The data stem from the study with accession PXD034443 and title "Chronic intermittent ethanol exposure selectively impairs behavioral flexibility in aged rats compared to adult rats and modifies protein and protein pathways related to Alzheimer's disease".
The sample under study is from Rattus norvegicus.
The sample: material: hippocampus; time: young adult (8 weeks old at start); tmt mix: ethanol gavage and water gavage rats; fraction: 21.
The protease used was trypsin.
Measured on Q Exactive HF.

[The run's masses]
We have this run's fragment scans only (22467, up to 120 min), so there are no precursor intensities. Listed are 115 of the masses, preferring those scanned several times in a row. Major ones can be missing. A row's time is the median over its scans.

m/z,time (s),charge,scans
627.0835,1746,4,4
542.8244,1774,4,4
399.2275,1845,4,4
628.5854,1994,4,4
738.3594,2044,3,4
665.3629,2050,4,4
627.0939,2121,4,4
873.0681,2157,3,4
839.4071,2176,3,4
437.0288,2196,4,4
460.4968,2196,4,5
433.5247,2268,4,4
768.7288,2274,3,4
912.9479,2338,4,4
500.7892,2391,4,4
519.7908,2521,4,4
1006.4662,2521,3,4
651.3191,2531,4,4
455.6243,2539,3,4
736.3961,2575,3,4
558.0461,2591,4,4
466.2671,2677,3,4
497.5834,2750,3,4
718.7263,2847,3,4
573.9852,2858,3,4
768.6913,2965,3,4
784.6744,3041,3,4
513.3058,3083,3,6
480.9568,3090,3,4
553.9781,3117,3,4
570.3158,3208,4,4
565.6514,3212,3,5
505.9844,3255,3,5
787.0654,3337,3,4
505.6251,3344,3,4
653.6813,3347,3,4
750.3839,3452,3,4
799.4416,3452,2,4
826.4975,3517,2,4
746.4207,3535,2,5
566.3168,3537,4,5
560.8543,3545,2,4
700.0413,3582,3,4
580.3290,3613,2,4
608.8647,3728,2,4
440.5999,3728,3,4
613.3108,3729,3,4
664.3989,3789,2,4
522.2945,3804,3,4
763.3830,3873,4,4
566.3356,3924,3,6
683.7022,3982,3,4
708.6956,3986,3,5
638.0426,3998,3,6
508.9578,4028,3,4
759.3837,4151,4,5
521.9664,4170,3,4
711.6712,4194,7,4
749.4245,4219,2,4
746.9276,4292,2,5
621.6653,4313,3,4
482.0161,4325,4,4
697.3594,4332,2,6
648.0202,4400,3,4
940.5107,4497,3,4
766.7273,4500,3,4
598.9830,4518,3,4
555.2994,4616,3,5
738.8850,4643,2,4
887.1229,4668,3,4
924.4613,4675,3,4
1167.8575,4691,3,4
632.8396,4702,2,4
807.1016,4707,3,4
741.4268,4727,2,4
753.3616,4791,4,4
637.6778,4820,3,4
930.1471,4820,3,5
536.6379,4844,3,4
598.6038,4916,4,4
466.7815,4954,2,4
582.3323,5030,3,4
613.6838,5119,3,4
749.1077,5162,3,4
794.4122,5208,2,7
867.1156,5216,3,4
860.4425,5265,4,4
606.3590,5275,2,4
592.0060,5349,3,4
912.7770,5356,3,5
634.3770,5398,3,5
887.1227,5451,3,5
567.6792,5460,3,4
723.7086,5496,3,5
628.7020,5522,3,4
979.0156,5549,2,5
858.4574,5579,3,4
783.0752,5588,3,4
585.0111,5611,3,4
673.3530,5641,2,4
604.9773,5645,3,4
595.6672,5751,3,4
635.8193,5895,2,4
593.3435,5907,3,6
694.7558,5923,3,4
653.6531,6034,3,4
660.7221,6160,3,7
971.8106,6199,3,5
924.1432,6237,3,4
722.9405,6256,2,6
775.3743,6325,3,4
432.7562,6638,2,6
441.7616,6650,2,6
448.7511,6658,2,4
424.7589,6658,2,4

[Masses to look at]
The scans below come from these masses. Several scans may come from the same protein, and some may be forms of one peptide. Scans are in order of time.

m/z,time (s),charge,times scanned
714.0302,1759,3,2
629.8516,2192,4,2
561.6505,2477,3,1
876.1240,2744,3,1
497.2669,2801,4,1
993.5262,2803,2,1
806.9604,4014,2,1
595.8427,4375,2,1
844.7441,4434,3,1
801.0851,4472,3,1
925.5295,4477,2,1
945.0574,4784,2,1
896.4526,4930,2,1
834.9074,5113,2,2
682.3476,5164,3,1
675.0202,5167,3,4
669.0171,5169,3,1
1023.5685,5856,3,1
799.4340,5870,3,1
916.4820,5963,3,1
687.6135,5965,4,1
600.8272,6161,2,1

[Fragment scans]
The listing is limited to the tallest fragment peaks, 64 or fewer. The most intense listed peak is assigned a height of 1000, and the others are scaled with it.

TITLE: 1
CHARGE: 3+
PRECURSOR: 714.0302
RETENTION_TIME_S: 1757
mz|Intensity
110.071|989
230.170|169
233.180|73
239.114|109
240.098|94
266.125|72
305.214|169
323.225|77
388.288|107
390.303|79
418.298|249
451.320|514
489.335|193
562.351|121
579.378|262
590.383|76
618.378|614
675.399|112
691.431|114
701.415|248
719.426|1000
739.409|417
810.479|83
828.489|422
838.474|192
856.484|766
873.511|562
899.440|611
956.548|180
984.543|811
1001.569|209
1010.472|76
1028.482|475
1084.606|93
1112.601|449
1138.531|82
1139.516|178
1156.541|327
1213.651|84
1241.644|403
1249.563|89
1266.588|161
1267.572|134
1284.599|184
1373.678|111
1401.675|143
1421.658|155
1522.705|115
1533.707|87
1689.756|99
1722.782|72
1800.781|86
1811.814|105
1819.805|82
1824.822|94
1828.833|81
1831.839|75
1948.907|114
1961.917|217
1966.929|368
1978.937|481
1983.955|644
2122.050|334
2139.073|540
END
Shortlist:
* (+304.21)-LAETHQQEC(+57.02)C(+57.02)QK(+304.21) | 99%
Peaks accounted for: 110.071 [imm(H)], 239.114 [TH internal], 266.125 [HQ internal], 305.214 [intact tag], 390.303 [a1], 418.298 [b1], 451.320 [y1], 489.335 [b2], 562.351 [y2-NH3], 579.378 [y2], 590.383 [a3], 618.378 [b3], 691.431 [a4], 701.415 [b4-H2O], 719.426 [b4], 739.409 [y3], 828.489 [a5], 838.474 [b5-H2O], 856.484 [b5], 899.440 [y4], 956.548 [a6], 984.543 [b6], 1010.472 [y5-H2O], 1028.482 [y5], 1084.606 [a7], 1112.601 [b7], 1138.531 [y6-H2O], 1139.516 [y6-NH3], 1156.541 [y6], 1213.651 [a8], 1241.644 [b8], 1266.588 [y7-H2O], 1267.572 [y7-NH3], 1284.599 [y7], 1373.678 [a9], 1401.675 [b9], 1421.658 [y8], 1522.705 [y9], 1689.756 [b11], 1722.782 [y11]

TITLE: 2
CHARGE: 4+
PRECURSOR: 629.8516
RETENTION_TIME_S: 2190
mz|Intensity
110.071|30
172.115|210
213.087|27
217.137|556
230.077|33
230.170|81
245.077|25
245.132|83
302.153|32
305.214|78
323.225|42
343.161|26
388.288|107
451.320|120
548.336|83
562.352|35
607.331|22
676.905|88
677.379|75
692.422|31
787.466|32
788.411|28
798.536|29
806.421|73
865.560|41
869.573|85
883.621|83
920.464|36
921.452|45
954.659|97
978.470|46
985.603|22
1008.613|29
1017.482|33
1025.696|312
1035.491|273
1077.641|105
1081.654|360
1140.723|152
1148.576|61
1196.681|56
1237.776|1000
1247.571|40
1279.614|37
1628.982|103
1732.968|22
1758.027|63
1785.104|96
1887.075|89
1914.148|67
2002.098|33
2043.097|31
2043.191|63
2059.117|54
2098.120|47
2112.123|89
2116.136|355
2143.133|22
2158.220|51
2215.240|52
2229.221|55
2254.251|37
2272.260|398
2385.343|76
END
Shortlist:
* MLGGDEEK(+304.21)DPDAAK(+304.21)K(+304.21) | 99%
Peaks accounted for: 213.087 [DP internal], 217.137 [a2], 230.077 [GGD internal], 245.077 [DE internal], 245.132 [b2], 302.153 [b3], 305.214 [intact tag], 343.161 [LGGD internal], 451.320 [y1], 548.336 [K(+304.21)D internal], 562.352 [y5-NH3^2], 676.905 [y7^2], 677.379 [EK(+304.21)D internal], 787.466 [PDAAK(+304.21) internal], 806.421 [DEEK(+304.21) internal], 883.621 [y2], 954.659 [y3], 1025.696 [y4], 1140.723 [y5], 1237.776 [y6], 1279.614 [b9], 1785.104 [y8], 1914.148 [y9], 2043.191 [y10], 2158.220 [y11], 2215.240 [y12], 2254.251 [y13-H2O], 2272.260 [y13], 2385.343 [y14]

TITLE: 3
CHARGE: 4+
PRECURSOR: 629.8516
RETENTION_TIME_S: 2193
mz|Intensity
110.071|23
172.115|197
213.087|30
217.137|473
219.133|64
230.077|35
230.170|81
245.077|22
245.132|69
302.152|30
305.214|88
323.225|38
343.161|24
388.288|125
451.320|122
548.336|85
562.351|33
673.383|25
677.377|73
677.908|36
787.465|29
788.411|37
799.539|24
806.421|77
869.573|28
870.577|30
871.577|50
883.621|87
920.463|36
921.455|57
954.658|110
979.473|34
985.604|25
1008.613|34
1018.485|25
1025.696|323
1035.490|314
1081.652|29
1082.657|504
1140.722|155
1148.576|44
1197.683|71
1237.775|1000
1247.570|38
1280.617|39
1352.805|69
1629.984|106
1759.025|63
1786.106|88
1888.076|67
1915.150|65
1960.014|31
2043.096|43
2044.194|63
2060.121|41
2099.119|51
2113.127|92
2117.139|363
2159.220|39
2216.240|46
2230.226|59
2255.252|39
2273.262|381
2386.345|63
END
Same precursor as scan 2 and at about the same time. Shared peaks include that scan's b2, b3, y1, y2, y3, y4, y5 and y6.
Shortlist:
* MLGGDEEK(+304.21)DPDAAK(+304.21)K(+304.21) | 99%
Peaks accounted for: 217.137 [a2], 230.077 [GGD internal], 245.132 [b2], 302.152 [b3], 305.214 [intact tag], 343.161 [LGGD internal], 451.320 [y1], 562.351 [y5-NH3^2], 677.377 [EK(+304.21)D internal], 787.465 [PDAAK(+304.21) internal], 806.421 [DEEK(+304.21) internal], 883.621 [y2], 954.658 [y3], 1025.696 [y4], 1140.722 [y5], 1237.775 [y6], 1352.805 [y7]

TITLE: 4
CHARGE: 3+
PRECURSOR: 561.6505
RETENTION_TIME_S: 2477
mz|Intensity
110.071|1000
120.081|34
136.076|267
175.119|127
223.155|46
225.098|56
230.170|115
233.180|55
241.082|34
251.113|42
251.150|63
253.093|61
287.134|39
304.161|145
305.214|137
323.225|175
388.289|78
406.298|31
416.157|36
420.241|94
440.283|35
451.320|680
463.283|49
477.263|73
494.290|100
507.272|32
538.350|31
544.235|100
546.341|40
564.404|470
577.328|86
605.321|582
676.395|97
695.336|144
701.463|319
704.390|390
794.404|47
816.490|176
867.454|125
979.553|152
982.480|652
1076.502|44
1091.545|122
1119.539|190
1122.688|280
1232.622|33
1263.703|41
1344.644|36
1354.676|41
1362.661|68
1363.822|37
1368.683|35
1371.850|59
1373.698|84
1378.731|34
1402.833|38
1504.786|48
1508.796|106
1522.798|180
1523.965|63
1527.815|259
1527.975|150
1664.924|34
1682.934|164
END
Shortlist:
* (+304.21)-DGQVYDHLK(+304.21) | 99%
Peaks accounted for: 110.071 [imm(H)], 136.076 [imm(Y)], 223.155 [HL-CO internal], 225.098 [DH-CO internal], 251.150 [HL internal], 253.093 [DH internal], 305.214 [intact tag], 416.157 [YDH internal], 420.241 [b1], 451.320 [y1], 477.263 [b2], 564.404 [y2], 577.328 [a3], 605.321 [b3], 676.395 [a4], 701.463 [y3], 704.390 [b4], 816.490 [y4], 867.454 [b5], 979.553 [y5], 982.480 [b6], 1091.545 [a7], 1119.539 [b7], 1232.622 [b8], 1263.703 [y8], 1682.934 [p]

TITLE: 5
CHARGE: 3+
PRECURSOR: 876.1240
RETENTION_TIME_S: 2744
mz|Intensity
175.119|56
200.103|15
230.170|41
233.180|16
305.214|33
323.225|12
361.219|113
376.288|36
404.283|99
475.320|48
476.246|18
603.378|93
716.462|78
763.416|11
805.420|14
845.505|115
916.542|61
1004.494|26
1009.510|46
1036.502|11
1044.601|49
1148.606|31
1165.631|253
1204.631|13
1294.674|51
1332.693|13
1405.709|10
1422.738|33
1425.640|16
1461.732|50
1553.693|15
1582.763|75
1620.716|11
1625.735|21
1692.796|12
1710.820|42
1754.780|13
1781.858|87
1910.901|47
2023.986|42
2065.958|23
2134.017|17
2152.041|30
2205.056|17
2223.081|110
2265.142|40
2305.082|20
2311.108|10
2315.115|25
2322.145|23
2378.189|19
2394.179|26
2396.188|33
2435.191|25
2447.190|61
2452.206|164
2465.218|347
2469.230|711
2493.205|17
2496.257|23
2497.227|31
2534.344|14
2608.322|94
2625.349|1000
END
Shortlist:
* (+304.21)-VAQLEAQC(+57.02)QEPC(+57.02)K(+304.21)DSVR | 99%
Peaks accounted for: 175.119 [y1], 200.103 [AQ internal], 305.214 [intact tag], 361.219 [y3], 376.288 [a1], 404.283 [b1], 475.320 [b2], 476.246 [y4], 603.378 [b3], 716.462 [b4], 805.420 [PC(+57.02)K(+304.21)D internal], 845.505 [b5], 916.542 [b6], 1044.601 [b7], 1148.606 [y7-NH3], 1165.631 [y7], 1204.631 [b8], 1294.674 [y8], 1332.693 [b9], 1405.709 [y9-NH3], 1422.738 [y9], 1461.732 [b10], 1582.763 [y10], 1710.820 [y11], 1781.858 [y12], 1910.901 [y13], 2023.986 [y14], 2134.017 [y15-H2O], 2152.041 [y15], 2205.056 [y16-H2O], 2223.081 [y16]

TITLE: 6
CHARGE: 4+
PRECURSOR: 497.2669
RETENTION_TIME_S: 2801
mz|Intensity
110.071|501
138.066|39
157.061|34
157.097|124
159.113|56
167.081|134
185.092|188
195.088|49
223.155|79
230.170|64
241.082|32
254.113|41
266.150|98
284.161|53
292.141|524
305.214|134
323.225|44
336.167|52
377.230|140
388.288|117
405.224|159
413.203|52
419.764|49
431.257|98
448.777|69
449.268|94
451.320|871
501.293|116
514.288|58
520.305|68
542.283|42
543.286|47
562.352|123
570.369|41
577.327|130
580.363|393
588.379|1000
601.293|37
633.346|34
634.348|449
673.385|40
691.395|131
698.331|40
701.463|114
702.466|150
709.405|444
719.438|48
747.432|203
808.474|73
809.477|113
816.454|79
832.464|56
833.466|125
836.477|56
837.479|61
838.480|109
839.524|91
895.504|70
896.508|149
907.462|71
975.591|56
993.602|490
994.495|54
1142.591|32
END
Shortlist:
* (+304.21)-GSAGGLC(+57.02)SPSVEEK(+304.21) | 99%
Peaks accounted for: 266.150 [PSV-H2O internal], 284.161 [PSV internal], 305.214 [intact tag], 413.203 [PSVE internal], 431.257 [b2-H2O], 449.268 [b2], 451.320 [y1], 520.305 [b3], 562.352 [y2-H2O], 577.327 [b4], 580.363 [y2], 634.348 [b5], 691.395 [y3-H2O], 709.405 [y3], 719.438 [a6], 747.432 [b6], 808.474 [y4], 895.504 [y5], 907.462 [b7], 994.495 [b8]

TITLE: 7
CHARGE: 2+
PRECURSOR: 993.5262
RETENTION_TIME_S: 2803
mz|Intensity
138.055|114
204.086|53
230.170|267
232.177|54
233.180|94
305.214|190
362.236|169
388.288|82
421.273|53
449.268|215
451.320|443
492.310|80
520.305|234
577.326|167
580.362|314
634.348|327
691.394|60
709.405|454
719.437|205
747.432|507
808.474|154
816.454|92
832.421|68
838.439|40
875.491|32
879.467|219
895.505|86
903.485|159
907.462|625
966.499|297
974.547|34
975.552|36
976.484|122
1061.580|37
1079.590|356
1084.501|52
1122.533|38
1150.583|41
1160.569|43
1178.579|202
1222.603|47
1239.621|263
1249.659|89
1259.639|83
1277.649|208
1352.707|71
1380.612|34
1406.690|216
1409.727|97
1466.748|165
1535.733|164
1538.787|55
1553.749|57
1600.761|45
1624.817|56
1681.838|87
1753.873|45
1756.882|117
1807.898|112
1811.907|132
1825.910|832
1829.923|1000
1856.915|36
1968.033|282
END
The same neutral mass as scan 6, at another charge and at about the same time. The peaks in common include that scan's b5, b6, b7, y1, y2, y3, y4 and y5.
Shortlist:
* (+304.21)-GSAGGLC(+57.02)SPSVEEK(+304.21) | 99%
Peaks accounted for: 305.214 [intact tag], 362.236 [b1], 421.273 [a2], 449.268 [b2], 451.320 [y1], 492.310 [a3], 520.305 [b3], 577.326 [b4], 580.362 [y2], 634.348 [b5], 691.394 [y3-H2O], 709.405 [y3], 719.437 [a6], 747.432 [b6], 808.474 [y4], 879.467 [a7], 895.505 [y5], 907.462 [b7], 974.547 [y6-H2O], 975.552 [y6-H2O M+1], 976.484 [b8-H2O], 1061.580 [y7-H2O], 1079.590 [y7], 1150.583 [a10], 1160.569 [b10-H2O], 1178.579 [b10], 1222.603 [y8-NH3], 1239.621 [y8], 1249.659 [a11], 1259.639 [b11-H2O], 1277.649 [b11], 1352.707 [y9], 1406.690 [b12], 1409.727 [y10], 1466.748 [y11], 1535.733 [b13], 1624.817 [y13]

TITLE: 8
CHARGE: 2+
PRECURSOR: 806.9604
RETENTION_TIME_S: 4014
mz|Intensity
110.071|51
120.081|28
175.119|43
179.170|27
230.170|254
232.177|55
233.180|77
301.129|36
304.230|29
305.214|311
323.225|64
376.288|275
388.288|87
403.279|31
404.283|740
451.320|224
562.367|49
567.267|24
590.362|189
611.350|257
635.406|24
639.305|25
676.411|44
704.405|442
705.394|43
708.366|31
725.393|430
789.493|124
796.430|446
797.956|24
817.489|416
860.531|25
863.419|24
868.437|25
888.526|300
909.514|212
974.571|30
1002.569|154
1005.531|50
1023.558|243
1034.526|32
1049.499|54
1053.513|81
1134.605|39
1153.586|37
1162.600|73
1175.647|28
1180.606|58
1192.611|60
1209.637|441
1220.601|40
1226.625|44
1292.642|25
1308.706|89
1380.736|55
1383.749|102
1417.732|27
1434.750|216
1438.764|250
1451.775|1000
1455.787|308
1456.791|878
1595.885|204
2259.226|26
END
Shortlist:
* (+304.21)-VWNLANC(+57.02)K(+304.21) | 99%
Peaks accounted for: 301.129 [WN internal], 305.214 [intact tag], 376.288 [a1], 404.283 [b1], 451.320 [y1], 562.367 [a2], 590.362 [b2], 611.350 [y2], 676.411 [a3], 704.405 [b3], 708.366 [y3-NH3], 725.393 [y3], 789.493 [a4], 796.430 [y4], 797.956 [p-H2O^2], 817.489 [b4], 860.531 [a5], 888.526 [b5], 909.514 [y5], 974.571 [a6], 1002.569 [b6], 1023.558 [y6], 1134.605 [a7], 1162.600 [b7], 1192.611 [y7-NH3], 1209.637 [y7]

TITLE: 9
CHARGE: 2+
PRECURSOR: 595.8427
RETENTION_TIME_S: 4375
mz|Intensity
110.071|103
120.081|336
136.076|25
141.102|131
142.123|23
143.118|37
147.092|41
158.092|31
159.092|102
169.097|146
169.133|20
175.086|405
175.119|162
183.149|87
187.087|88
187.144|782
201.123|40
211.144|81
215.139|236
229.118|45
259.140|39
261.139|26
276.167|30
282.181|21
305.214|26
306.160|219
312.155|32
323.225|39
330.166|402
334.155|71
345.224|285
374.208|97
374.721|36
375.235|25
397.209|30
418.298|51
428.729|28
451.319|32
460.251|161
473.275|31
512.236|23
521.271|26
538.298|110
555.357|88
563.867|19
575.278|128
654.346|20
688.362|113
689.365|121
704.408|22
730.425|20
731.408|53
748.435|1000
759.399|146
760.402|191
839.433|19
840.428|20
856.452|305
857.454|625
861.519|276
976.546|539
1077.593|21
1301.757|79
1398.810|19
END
Shortlist: no reliable match

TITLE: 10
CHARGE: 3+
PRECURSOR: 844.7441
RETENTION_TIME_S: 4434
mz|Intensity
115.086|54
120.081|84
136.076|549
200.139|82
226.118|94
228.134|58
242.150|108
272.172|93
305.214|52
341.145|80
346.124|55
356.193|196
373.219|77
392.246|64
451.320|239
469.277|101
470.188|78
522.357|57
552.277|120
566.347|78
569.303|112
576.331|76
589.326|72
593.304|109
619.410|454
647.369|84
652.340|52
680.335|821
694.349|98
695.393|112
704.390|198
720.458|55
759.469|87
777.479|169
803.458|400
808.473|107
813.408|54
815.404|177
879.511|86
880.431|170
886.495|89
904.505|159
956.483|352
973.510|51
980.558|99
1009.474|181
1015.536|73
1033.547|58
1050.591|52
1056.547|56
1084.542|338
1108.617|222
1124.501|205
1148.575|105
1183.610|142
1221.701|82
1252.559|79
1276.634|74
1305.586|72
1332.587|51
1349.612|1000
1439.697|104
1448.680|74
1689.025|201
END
Shortlist:
* (+304.21)-SC(+57.02)QYLQVPQDEWTGYTPR | 99%
Peaks accounted for: 136.076 [imm(Y)], 200.139 [QV-CO internal], 226.118 [PQ internal], 228.134 [QV internal], 242.150 [LQ internal], 272.172 [y2], 305.214 [intact tag], 341.145 [PQD internal], 356.193 [y3-NH3], 373.219 [y3], 392.246 [b1], 470.188 [PQDE internal], 552.277 [b2], 593.304 [y5], 652.340 [a3], 680.335 [b3], 694.349 [y6], 880.431 [y7], 956.483 [b5], 1009.474 [y8], 1056.547 [a6], 1084.542 [b6], 1124.501 [y9], 1183.610 [b7], 1252.559 [y10], 1332.587 [y11-NH3], 1349.612 [y11], 1448.680 [y12]

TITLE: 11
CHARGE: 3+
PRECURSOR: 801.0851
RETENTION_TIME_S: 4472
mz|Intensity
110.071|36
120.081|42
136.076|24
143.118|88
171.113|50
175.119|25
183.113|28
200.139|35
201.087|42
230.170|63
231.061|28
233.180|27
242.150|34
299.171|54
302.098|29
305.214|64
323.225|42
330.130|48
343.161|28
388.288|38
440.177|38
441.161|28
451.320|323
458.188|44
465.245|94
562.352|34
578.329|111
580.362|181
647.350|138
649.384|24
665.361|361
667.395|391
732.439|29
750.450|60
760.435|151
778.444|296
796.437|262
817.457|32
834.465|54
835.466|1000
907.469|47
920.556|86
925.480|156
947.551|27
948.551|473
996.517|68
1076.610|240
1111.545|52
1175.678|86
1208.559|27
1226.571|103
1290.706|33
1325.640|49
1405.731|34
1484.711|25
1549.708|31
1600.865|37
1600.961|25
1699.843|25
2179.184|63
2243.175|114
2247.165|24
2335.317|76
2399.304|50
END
Shortlist:
* (+304.21)-C(+57.02)LSIGIQVDDAEESEK(+304.21) | 99%
Peaks accounted for: 143.118 [IG-CO internal], 171.113 [IG internal], 201.087 [AE internal], 231.061 [DD internal], 242.150 [IQ internal], 299.171 [GIQ internal], 302.098 [DDA internal], 305.214 [intact tag], 330.130 [VDD internal], 343.161 [QVD internal], 451.320 [y1], 458.188 [QVDD internal], 465.245 [b1], 562.352 [y2-H2O], 578.329 [b2], 580.362 [y2], 647.350 [b3-H2O], 649.384 [y3-H2O], 665.361 [b3], 667.395 [y3], 750.450 [a4], 760.435 [b4-H2O], 778.444 [b4], 796.437 [y4], 817.457 [b5-H2O], 835.466 [b5], 907.469 [y5-H2O], 920.556 [a6], 925.480 [y5], 948.551 [b6], 996.517 [y6], 1076.610 [b7], 1111.545 [y7], 1175.678 [b8], 1208.559 [y8-H2O], 1226.571 [y8], 1290.706 [b9], 1325.640 [y9], 1405.731 [b10]

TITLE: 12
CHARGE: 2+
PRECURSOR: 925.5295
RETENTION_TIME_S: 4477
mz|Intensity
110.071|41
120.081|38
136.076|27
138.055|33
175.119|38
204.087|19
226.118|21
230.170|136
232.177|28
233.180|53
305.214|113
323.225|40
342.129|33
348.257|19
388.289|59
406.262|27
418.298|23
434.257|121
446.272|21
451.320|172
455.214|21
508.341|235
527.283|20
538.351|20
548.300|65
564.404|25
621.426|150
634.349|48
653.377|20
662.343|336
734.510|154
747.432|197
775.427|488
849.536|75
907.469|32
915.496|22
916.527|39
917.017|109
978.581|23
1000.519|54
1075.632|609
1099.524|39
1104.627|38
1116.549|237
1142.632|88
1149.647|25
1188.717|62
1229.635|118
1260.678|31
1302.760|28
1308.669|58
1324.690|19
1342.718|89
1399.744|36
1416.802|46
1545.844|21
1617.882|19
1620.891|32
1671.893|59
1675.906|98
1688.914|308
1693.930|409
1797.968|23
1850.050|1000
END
Shortlist:
* (+304.21)-ENNLPEDILGK(+304.21) | 99%
Peaks accounted for: 305.214 [intact tag], 342.129 [PED internal], 406.262 [a1], 434.257 [b1], 451.320 [y1], 455.214 [LPED internal], 508.341 [y2], 548.300 [b2], 621.426 [y3], 634.349 [a3], 662.343 [b3], 734.510 [y4], 747.432 [a4], 775.427 [b4], 849.536 [y5], 916.527 [p-H2O^2], 917.017 [p-NH3^2], 978.581 [y6], 1075.632 [y7], 1099.524 [b7-NH3], 1116.549 [b7], 1188.717 [y8], 1229.635 [b8], 1302.760 [y9], 1342.718 [b9], 1399.744 [b10], 1416.802 [y10], 1850.050 [p]

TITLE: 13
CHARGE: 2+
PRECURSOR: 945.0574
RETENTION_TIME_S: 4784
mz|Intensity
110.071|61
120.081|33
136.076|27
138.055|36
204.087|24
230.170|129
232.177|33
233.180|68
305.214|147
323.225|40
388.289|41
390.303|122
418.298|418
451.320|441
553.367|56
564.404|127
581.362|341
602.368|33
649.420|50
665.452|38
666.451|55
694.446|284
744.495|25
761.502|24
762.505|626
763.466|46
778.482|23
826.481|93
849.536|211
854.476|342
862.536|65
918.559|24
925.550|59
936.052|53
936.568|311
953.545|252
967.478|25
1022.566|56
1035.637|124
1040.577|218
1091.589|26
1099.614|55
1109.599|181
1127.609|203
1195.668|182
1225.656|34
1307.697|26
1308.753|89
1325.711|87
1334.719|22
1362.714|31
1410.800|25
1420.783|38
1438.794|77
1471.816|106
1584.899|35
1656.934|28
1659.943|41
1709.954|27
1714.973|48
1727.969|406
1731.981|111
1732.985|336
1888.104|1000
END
Shortlist:
* (+304.21)-LYLC(+57.02)VSSPTIK(+304.21) | 99%
Peaks accounted for: 136.076 [imm(Y)], 305.214 [intact tag], 390.303 [a1], 418.298 [b1], 451.320 [y1], 553.367 [a2], 564.404 [y2], 581.362 [b2], 665.452 [y3], 666.451 [a3], 694.446 [b3], 744.495 [y4-H2O], 762.505 [y4], 826.481 [a4], 849.536 [y5], 854.476 [b4], 918.559 [y6-H2O], 925.550 [a5], 936.052 [p-H2O^2], 936.568 [y6], 953.545 [b5], 1022.566 [b6-H2O], 1035.637 [y7], 1040.577 [b6], 1099.614 [a7], 1109.599 [b7-H2O], 1127.609 [b7], 1195.668 [y8], 1307.697 [b9-H2O], 1308.753 [y9], 1325.711 [b9], 1410.800 [a10], 1420.783 [b10-H2O], 1438.794 [b10], 1471.816 [y10]

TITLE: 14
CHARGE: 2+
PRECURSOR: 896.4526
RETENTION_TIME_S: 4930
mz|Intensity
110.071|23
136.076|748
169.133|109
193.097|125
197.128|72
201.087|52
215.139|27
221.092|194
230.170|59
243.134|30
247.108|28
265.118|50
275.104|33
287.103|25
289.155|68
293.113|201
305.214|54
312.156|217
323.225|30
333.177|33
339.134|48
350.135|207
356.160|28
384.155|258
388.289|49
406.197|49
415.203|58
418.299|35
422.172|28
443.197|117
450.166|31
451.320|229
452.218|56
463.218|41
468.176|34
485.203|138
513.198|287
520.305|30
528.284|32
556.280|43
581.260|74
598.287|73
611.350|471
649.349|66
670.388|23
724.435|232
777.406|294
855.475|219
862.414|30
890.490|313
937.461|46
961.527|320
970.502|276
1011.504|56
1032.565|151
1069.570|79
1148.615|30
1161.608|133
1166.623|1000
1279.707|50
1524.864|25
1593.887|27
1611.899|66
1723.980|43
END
Shortlist:
* YGYEIPVDMLC(+57.02)K(+304.21) | 99%
Peaks accounted for: 136.076 [imm(Y)], 169.133 [PV-CO internal], 193.097 [a2], 197.128 [PV internal], 215.139 [EI-CO internal], 221.092 [b2], 243.134 [EI internal], 265.118 [YE-CO internal], 275.104 [YE-H2O internal], 293.113 [YE internal], 305.214 [intact tag], 312.156 [PVD internal], 350.135 [GYE internal], 356.160 [a3], 384.155 [b3], 406.197 [YEI internal], 443.197 [PVDM internal], 451.320 [y1], 463.218 [GYEI internal], 485.203 [a4], 513.198 [b4], 556.280 [PVDML internal], 611.350 [y2], 724.435 [y3], 777.406 [y10-H2O^2], 855.475 [y4], 970.502 [y5], 1069.570 [y6], 1148.615 [y7-H2O], 1166.623 [y7], 1279.707 [y8]

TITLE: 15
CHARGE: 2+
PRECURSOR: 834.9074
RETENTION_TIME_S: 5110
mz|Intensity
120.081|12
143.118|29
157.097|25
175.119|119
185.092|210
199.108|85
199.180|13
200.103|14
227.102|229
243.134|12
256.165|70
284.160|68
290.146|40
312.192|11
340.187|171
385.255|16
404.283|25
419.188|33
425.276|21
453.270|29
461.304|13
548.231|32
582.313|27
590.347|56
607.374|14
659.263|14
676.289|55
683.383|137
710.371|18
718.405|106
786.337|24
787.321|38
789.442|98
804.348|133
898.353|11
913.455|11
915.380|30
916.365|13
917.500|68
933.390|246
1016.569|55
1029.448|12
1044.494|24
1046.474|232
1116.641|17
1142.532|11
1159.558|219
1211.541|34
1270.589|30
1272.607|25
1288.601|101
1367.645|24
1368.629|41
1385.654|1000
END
Shortlist:
* (+42.01)-AAVPELLEQQEEDR | 99%
Peaks accounted for: 157.097 [a2], 175.119 [y1], 185.092 [b2], 199.108 [PE-CO internal], 227.102 [PE internal], 243.134 [EL internal], 256.165 [a3], 284.160 [b3], 290.146 [y2], 340.187 [PEL internal], 419.188 [y3], 453.270 [PELL internal], 548.231 [y4], 582.313 [PELLE internal], 659.263 [y5-NH3], 676.289 [y5], 710.371 [PELLEQ internal], 786.337 [y6-H2O], 787.321 [y6-NH3], 804.348 [y6], 915.380 [y7-H2O], 916.365 [y7-NH3], 933.390 [y7], 1029.448 [y8-NH3], 1046.474 [y8], 1142.532 [y9-NH3], 1159.558 [y9], 1270.589 [y10-H2O], 1288.601 [y10], 1367.645 [y11-H2O], 1368.629 [y11-NH3], 1385.654 [y11]

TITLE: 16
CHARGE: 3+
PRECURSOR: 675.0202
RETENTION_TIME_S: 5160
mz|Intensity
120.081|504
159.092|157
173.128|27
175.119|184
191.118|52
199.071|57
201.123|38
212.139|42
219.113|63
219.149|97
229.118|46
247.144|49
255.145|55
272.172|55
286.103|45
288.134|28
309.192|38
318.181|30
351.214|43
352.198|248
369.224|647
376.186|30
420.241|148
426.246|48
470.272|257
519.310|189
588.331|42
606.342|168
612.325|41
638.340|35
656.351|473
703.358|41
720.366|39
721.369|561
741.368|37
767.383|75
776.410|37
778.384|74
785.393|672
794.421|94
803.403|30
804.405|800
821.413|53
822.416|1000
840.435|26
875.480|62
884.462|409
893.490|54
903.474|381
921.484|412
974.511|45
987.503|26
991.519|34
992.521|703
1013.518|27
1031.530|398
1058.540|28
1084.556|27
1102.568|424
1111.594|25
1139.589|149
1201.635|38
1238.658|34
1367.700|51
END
Shortlist:
* (+304.21)-DVSDTVAFVEWTPPR | 99%
Peaks accounted for: 120.081 [imm(F)], 159.092 [imm(W)], 173.128 [TV-CO internal], 175.119 [y1], 191.118 [AF-CO internal], 201.123 [TV internal], 219.113 [AF internal], 219.149 [FV-CO internal], 229.118 [VE internal], 247.144 [FV internal], 255.145 [y2-NH3], 272.172 [y2], 288.134 [WT internal], 318.181 [VAF internal], 351.214 [y3-H2O], 352.198 [y3-NH3], 369.224 [y3], 376.186 [FVE internal], 420.241 [b1], 470.272 [y4], 519.310 [b2], 588.331 [b3-H2O], 606.342 [b3], 638.340 [y5-H2O], 656.351 [y5], 703.358 [b4-H2O], 721.369 [b4], 767.383 [y6-H2O], 785.393 [y6], 794.421 [a5], 804.405 [b5-H2O], 822.416 [b5], 884.462 [y7], 893.490 [a6], 903.474 [b6-H2O], 921.484 [b6], 974.511 [b7-H2O], 992.521 [b7], 1013.518 [y8-H2O], 1031.530 [y8], 1084.556 [y9-H2O], 1102.568 [y9], 1111.594 [a8], 1139.589 [b8], 1201.635 [y10], 1238.658 [b9], 1367.700 [b10]

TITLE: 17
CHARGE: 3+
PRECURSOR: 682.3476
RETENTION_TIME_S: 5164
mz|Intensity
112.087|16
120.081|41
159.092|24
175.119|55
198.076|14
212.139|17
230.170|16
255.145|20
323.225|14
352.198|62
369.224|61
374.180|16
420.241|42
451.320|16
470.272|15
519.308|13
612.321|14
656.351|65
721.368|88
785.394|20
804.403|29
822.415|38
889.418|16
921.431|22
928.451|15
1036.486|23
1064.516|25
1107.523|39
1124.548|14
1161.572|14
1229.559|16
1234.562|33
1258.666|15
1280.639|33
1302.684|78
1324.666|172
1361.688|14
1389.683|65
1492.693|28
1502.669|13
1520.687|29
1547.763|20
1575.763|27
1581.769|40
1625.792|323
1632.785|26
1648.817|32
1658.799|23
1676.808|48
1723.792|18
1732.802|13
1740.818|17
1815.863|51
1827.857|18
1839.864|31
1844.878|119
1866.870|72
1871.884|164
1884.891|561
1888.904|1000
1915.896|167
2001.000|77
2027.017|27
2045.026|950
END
Shortlist: not identified

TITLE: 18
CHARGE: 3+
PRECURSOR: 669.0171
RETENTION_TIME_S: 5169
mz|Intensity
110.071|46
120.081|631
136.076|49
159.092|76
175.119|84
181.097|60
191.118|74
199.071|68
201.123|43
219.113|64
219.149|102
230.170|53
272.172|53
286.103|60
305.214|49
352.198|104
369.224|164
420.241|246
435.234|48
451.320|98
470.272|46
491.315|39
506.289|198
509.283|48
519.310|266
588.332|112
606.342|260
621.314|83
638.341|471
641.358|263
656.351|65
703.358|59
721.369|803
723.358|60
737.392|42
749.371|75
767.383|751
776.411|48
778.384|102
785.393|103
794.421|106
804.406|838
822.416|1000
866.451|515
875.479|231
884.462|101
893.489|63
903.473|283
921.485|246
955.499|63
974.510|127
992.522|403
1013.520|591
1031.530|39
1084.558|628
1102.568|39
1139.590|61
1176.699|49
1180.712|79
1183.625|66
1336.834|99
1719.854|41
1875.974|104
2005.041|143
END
Shortlist: none found

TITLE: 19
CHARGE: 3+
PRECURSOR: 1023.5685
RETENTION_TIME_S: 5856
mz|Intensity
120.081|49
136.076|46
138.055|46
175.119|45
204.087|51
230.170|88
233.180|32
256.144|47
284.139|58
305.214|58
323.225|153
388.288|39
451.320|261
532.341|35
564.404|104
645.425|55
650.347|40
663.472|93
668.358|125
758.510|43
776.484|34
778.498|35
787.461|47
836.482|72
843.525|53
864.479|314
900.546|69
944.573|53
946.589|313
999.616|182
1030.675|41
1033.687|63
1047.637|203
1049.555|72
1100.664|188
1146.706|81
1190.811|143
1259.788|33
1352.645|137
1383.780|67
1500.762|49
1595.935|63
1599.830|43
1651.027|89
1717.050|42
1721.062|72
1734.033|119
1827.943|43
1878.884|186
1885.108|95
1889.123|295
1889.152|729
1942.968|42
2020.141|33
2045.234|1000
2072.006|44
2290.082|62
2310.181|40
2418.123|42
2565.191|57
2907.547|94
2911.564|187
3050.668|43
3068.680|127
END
Shortlist:
* (+304.21)-NLILK(+304.21)PGGSLDGMDMLQNFLQR | 90%
Peaks accounted for: 120.081 [imm(F)], 175.119 [y1], 305.214 [intact tag], 532.341 [b2], 645.425 [b3], 758.510 [b4], 1049.555 [y8], 1190.811 [b5], 1352.645 [y11], 1717.050 [b11], 1878.884 [y17], 2020.141 [b14], 3068.680 [p]

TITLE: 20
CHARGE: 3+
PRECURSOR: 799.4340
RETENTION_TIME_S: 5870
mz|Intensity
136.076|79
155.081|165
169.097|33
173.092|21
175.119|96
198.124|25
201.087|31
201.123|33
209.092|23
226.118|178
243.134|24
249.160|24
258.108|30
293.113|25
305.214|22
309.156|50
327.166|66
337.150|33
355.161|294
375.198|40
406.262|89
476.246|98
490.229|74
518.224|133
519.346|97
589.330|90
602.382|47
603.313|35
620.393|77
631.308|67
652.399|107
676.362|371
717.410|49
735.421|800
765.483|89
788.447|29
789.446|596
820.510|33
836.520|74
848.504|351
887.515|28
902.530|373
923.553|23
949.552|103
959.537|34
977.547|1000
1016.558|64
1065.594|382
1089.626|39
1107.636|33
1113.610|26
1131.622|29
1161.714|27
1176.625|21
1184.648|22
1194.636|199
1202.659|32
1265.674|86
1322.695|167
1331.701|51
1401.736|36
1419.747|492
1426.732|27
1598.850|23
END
Shortlist:
* (+304.21)-TLTDLEPGAEYIISITAER | 99%
Peaks accounted for: 136.076 [imm(Y)], 155.081 [PG internal], 173.092 [TA internal], 175.119 [y1], 201.087 [AE internal], 201.123 [IS internal], 226.118 [PGA internal], 243.134 [LE internal], 258.108 [GAE internal], 293.113 [EY internal], 305.214 [intact tag], 355.161 [EPGA internal], 375.198 [y3], 406.262 [b1], 476.246 [y4], 518.224 [PGAEY internal], 519.346 [b2], 589.330 [y5], 602.382 [b3-H2O], 620.393 [b3], 631.308 [PGAEYI internal], 676.362 [y6], 717.410 [b4-H2O], 735.421 [b4], 789.446 [y7], 820.510 [a5], 848.504 [b5], 902.530 [y8], 949.552 [a6], 959.537 [b6-H2O], 977.547 [b6], 1065.594 [y9], 1113.610 [b8-H2O], 1131.622 [b8], 1176.625 [y10-H2O], 1184.648 [b9-H2O], 1194.636 [y10], 1202.659 [b9], 1265.674 [y11], 1322.695 [y12], 1331.701 [b10], 1401.736 [y13-H2O], 1419.747 [y13]

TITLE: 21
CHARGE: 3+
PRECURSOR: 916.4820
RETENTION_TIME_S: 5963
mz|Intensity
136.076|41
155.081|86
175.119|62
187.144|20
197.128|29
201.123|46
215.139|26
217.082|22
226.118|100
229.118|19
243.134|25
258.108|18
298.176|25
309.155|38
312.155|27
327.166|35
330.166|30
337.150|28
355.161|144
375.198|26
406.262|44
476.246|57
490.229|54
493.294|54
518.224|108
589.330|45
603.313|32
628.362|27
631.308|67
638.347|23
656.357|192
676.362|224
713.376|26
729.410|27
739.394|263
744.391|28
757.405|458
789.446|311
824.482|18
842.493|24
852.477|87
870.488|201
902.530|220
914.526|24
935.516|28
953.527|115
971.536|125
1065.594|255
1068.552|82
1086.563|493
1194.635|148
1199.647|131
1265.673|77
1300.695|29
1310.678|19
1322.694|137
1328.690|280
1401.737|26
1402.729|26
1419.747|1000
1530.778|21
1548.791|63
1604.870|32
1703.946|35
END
Relative to scan 20, this peptide measures about 351.14 Da heavier. Recurring here: that scan's y6, y7, y8, y9, y10, y11, y12 and y13. Moved by the same mass: that scan's b2 to 870.488 (b5 here), b3 to 971.536 (b6 here), b4 to 1086.563 (b7 here), b5 to 1199.647 (b8 here), b6 to 1328.690 (b9 here).
Shortlist:
* (+304.21)-TSYTLTDLEPGAEYIISITAER | 99%
Peaks accounted for: 136.076 [imm(Y)], 155.081 [PG internal], 175.119 [y1], 187.144 [TL-CO internal], 197.128 [TL-H2O internal], 201.123 [IS internal], 215.139 [TL internal], 217.082 [TD internal], 226.118 [PGA internal], 229.118 [DL internal], 243.134 [LE internal], 258.108 [GAE internal], 312.155 [LTD-H2O internal], 330.166 [LTD internal], 355.161 [EPGA internal], 375.198 [y3], 406.262 [b1], 476.246 [y4], 493.294 [b2], 518.224 [PGAEY internal], 589.330 [y5], 628.362 [a3], 631.308 [PGAEYI internal], 638.347 [b3-H2O], 656.357 [b3], 676.362 [y6], 729.410 [a4], 739.394 [b4-H2O], 757.405 [b4], 789.446 [y7], 842.493 [a5], 852.477 [b5-H2O], 870.488 [b5], 902.530 [y8], 953.527 [b6-H2O], 971.536 [b6], 1065.594 [y9], 1068.552 [b7-H2O], 1086.563 [b7], 1194.635 [y10], 1199.647 [b8], 1265.673 [y11], 1300.695 [a9], 1310.678 [b9-H2O], 1322.694 [y12], 1328.690 [b9], 1401.737 [y13-H2O], 1402.729 [y13-NH3], 1419.747 [y13], 1530.778 [y14-H2O], 1548.791 [y14]

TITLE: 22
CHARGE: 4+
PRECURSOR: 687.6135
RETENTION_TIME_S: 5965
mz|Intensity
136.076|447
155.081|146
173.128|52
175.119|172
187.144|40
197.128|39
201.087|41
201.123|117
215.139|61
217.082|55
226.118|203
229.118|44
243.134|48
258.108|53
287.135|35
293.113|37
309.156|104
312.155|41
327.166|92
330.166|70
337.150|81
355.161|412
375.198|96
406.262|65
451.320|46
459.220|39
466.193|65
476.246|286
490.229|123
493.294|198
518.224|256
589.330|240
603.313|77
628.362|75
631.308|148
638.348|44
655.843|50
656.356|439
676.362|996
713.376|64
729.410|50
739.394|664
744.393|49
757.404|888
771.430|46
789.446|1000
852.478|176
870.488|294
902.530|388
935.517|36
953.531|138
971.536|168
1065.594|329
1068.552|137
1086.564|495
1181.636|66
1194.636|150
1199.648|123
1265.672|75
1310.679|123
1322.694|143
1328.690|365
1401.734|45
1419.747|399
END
The same neutral mass as scan 21, at another charge and at about the same time. The peaks in common include that scan's y6, y7, y8, y9, y10, y11, y12 and y13.
Shortlist:
* (+304.21)-TSYTLTDLEPGAEYIISITAER | 99%
Peaks accounted for: 136.076 [imm(Y)], 155.081 [PG internal], 173.128 [IS-CO internal], 175.119 [y1], 187.144 [TL-CO internal], 197.128 [TL-H2O internal], 201.087 [AE internal], 201.123 [IS internal], 215.139 [TL internal], 217.082 [TD internal], 226.118 [PGA internal], 229.118 [DL internal], 243.134 [LE internal], 258.108 [GAE internal], 287.135 [y2-NH3], 293.113 [EY internal], 312.155 [LTD-H2O internal], 330.166 [LTD internal], 355.161 [EPGA internal], 375.198 [y3], 406.262 [b1], 459.220 [y4-NH3], 476.246 [y4], 493.294 [b2], 518.224 [PGAEY internal], 589.330 [y5], 628.362 [a3], 631.308 [PGAEYI internal], 638.348 [b3-H2O], 656.356 [b3], 676.362 [y6], 729.410 [a4], 739.394 [b4-H2O], 757.404 [b4], 771.430 [y7-H2O], 789.446 [y7], 852.478 [b5-H2O], 870.488 [b5], 902.530 [y8], 953.531 [b6-H2O], 971.536 [b6], 1065.594 [y9], 1068.552 [b7-H2O], 1086.564 [b7], 1181.636 [b8-H2O], 1194.636 [y10], 1199.648 [b8], 1265.672 [y11], 1310.679 [b9-H2O], 1322.694 [y12], 1328.690 [b9], 1401.734 [y13-H2O], 1419.747 [y13]

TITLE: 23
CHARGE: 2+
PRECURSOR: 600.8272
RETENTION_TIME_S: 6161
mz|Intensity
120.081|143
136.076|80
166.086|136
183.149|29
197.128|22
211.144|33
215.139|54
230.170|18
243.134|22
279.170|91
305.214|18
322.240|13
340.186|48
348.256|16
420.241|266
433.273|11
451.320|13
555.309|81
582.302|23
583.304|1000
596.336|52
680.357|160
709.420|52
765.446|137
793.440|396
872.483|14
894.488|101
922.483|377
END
Shortlist:
* (+304.21)-DYPLELF | 99%
Peaks accounted for: 120.081 [imm(F)], 136.076 [imm(Y)], 166.086 [y1], 183.149 [PL-CO internal], 211.144 [PL internal], 215.139 [LE-CO internal], 243.134 [LE internal], 279.170 [y2], 305.214 [intact tag], 340.186 [PLE internal], 420.241 [b1], 555.309 [a2], 583.304 [b2], 680.357 [b3], 765.446 [a4], 793.440 [b4], 894.488 [a5], 922.483 [b5]

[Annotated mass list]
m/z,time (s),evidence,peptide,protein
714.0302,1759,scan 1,(+304.21)-LAETHQQEC(+57.02)C(+57.02)QK(+304.21),Snx5
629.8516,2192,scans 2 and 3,MLGGDEEK(+304.21)DPDAAK(+304.21)K(+304.21),Cplx1
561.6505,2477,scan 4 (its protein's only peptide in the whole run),(+304.21)-DGQVYDHLK(+304.21),Renbp (rests on one peptide)
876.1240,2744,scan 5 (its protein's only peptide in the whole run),(+304.21)-VAQLEAQC(+57.02)QEPC(+57.02)K(+304.21)DSVR,Fgg (rests on one peptide)
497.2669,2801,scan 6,(+304.21)-GSAGGLC(+57.02)SPSVEEK(+304.21),Bri3bp
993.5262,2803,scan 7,(+304.21)-GSAGGLC(+57.02)SPSVEEK(+304.21),Bri3bp
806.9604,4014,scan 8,(+304.21)-VWNLANC(+57.02)K(+304.21),Rack1
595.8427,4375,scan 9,unknown,-
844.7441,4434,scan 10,(+304.21)-SC(+57.02)QYLQVPQDEWTGYTPR,Dlgap1
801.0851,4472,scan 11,(+304.21)-C(+57.02)LSIGIQVDDAEESEK(+304.21),Dlgap1
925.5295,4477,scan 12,(+304.21)-ENNLPEDILGK(+304.21),Dlgap1
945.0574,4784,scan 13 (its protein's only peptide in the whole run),(+304.21)-LYLC(+57.02)VSSPTIK(+304.21),Cpeb3 (rests on one peptide)
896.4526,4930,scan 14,YGYEIPVDMLC(+57.02)K(+304.21),Psma6
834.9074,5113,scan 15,(+42.01)-AAVPELLEQQEEDR,Snx5
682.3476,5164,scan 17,unknown,-
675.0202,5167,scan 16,(+304.21)-DVSDTVAFVEWTPPR,Tnr
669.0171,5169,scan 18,unknown,-
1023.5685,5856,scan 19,(+304.21)-NLILK(+304.21)PGGSLDGMDMLQNFLQR,Nln
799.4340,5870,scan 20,(+304.21)-TLTDLEPGAEYIISITAER,Tnr
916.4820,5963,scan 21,(+304.21)-TSYTLTDLEPGAEYIISITAER,Tnr
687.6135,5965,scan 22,(+304.21)-TSYTLTDLEPGAEYIISITAER,Tnr
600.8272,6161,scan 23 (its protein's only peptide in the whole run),(+304.21)-DYPLELF,Bckdha (rests on one peptide)

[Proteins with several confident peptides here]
- Scans 1 and 15: 2 peptides of Sorting nexin-5 (Snx5, B1H267). These scans cover residues 2-15 and 338-349 of its 404 residues.
- Scans 10, 11 and 12: 3 peptides of Disks large-associated protein 1 (Dlgap1, P97836). These scans cover residues 320-337, 664-679 and 835-845 of its 992 residues.
- Scans 16, 20, 21 and 22: 3 peptides of Tenascin-R (Tnr, Q05546). These scans cover residues 513-527 and 736-757 of its 1356 residues.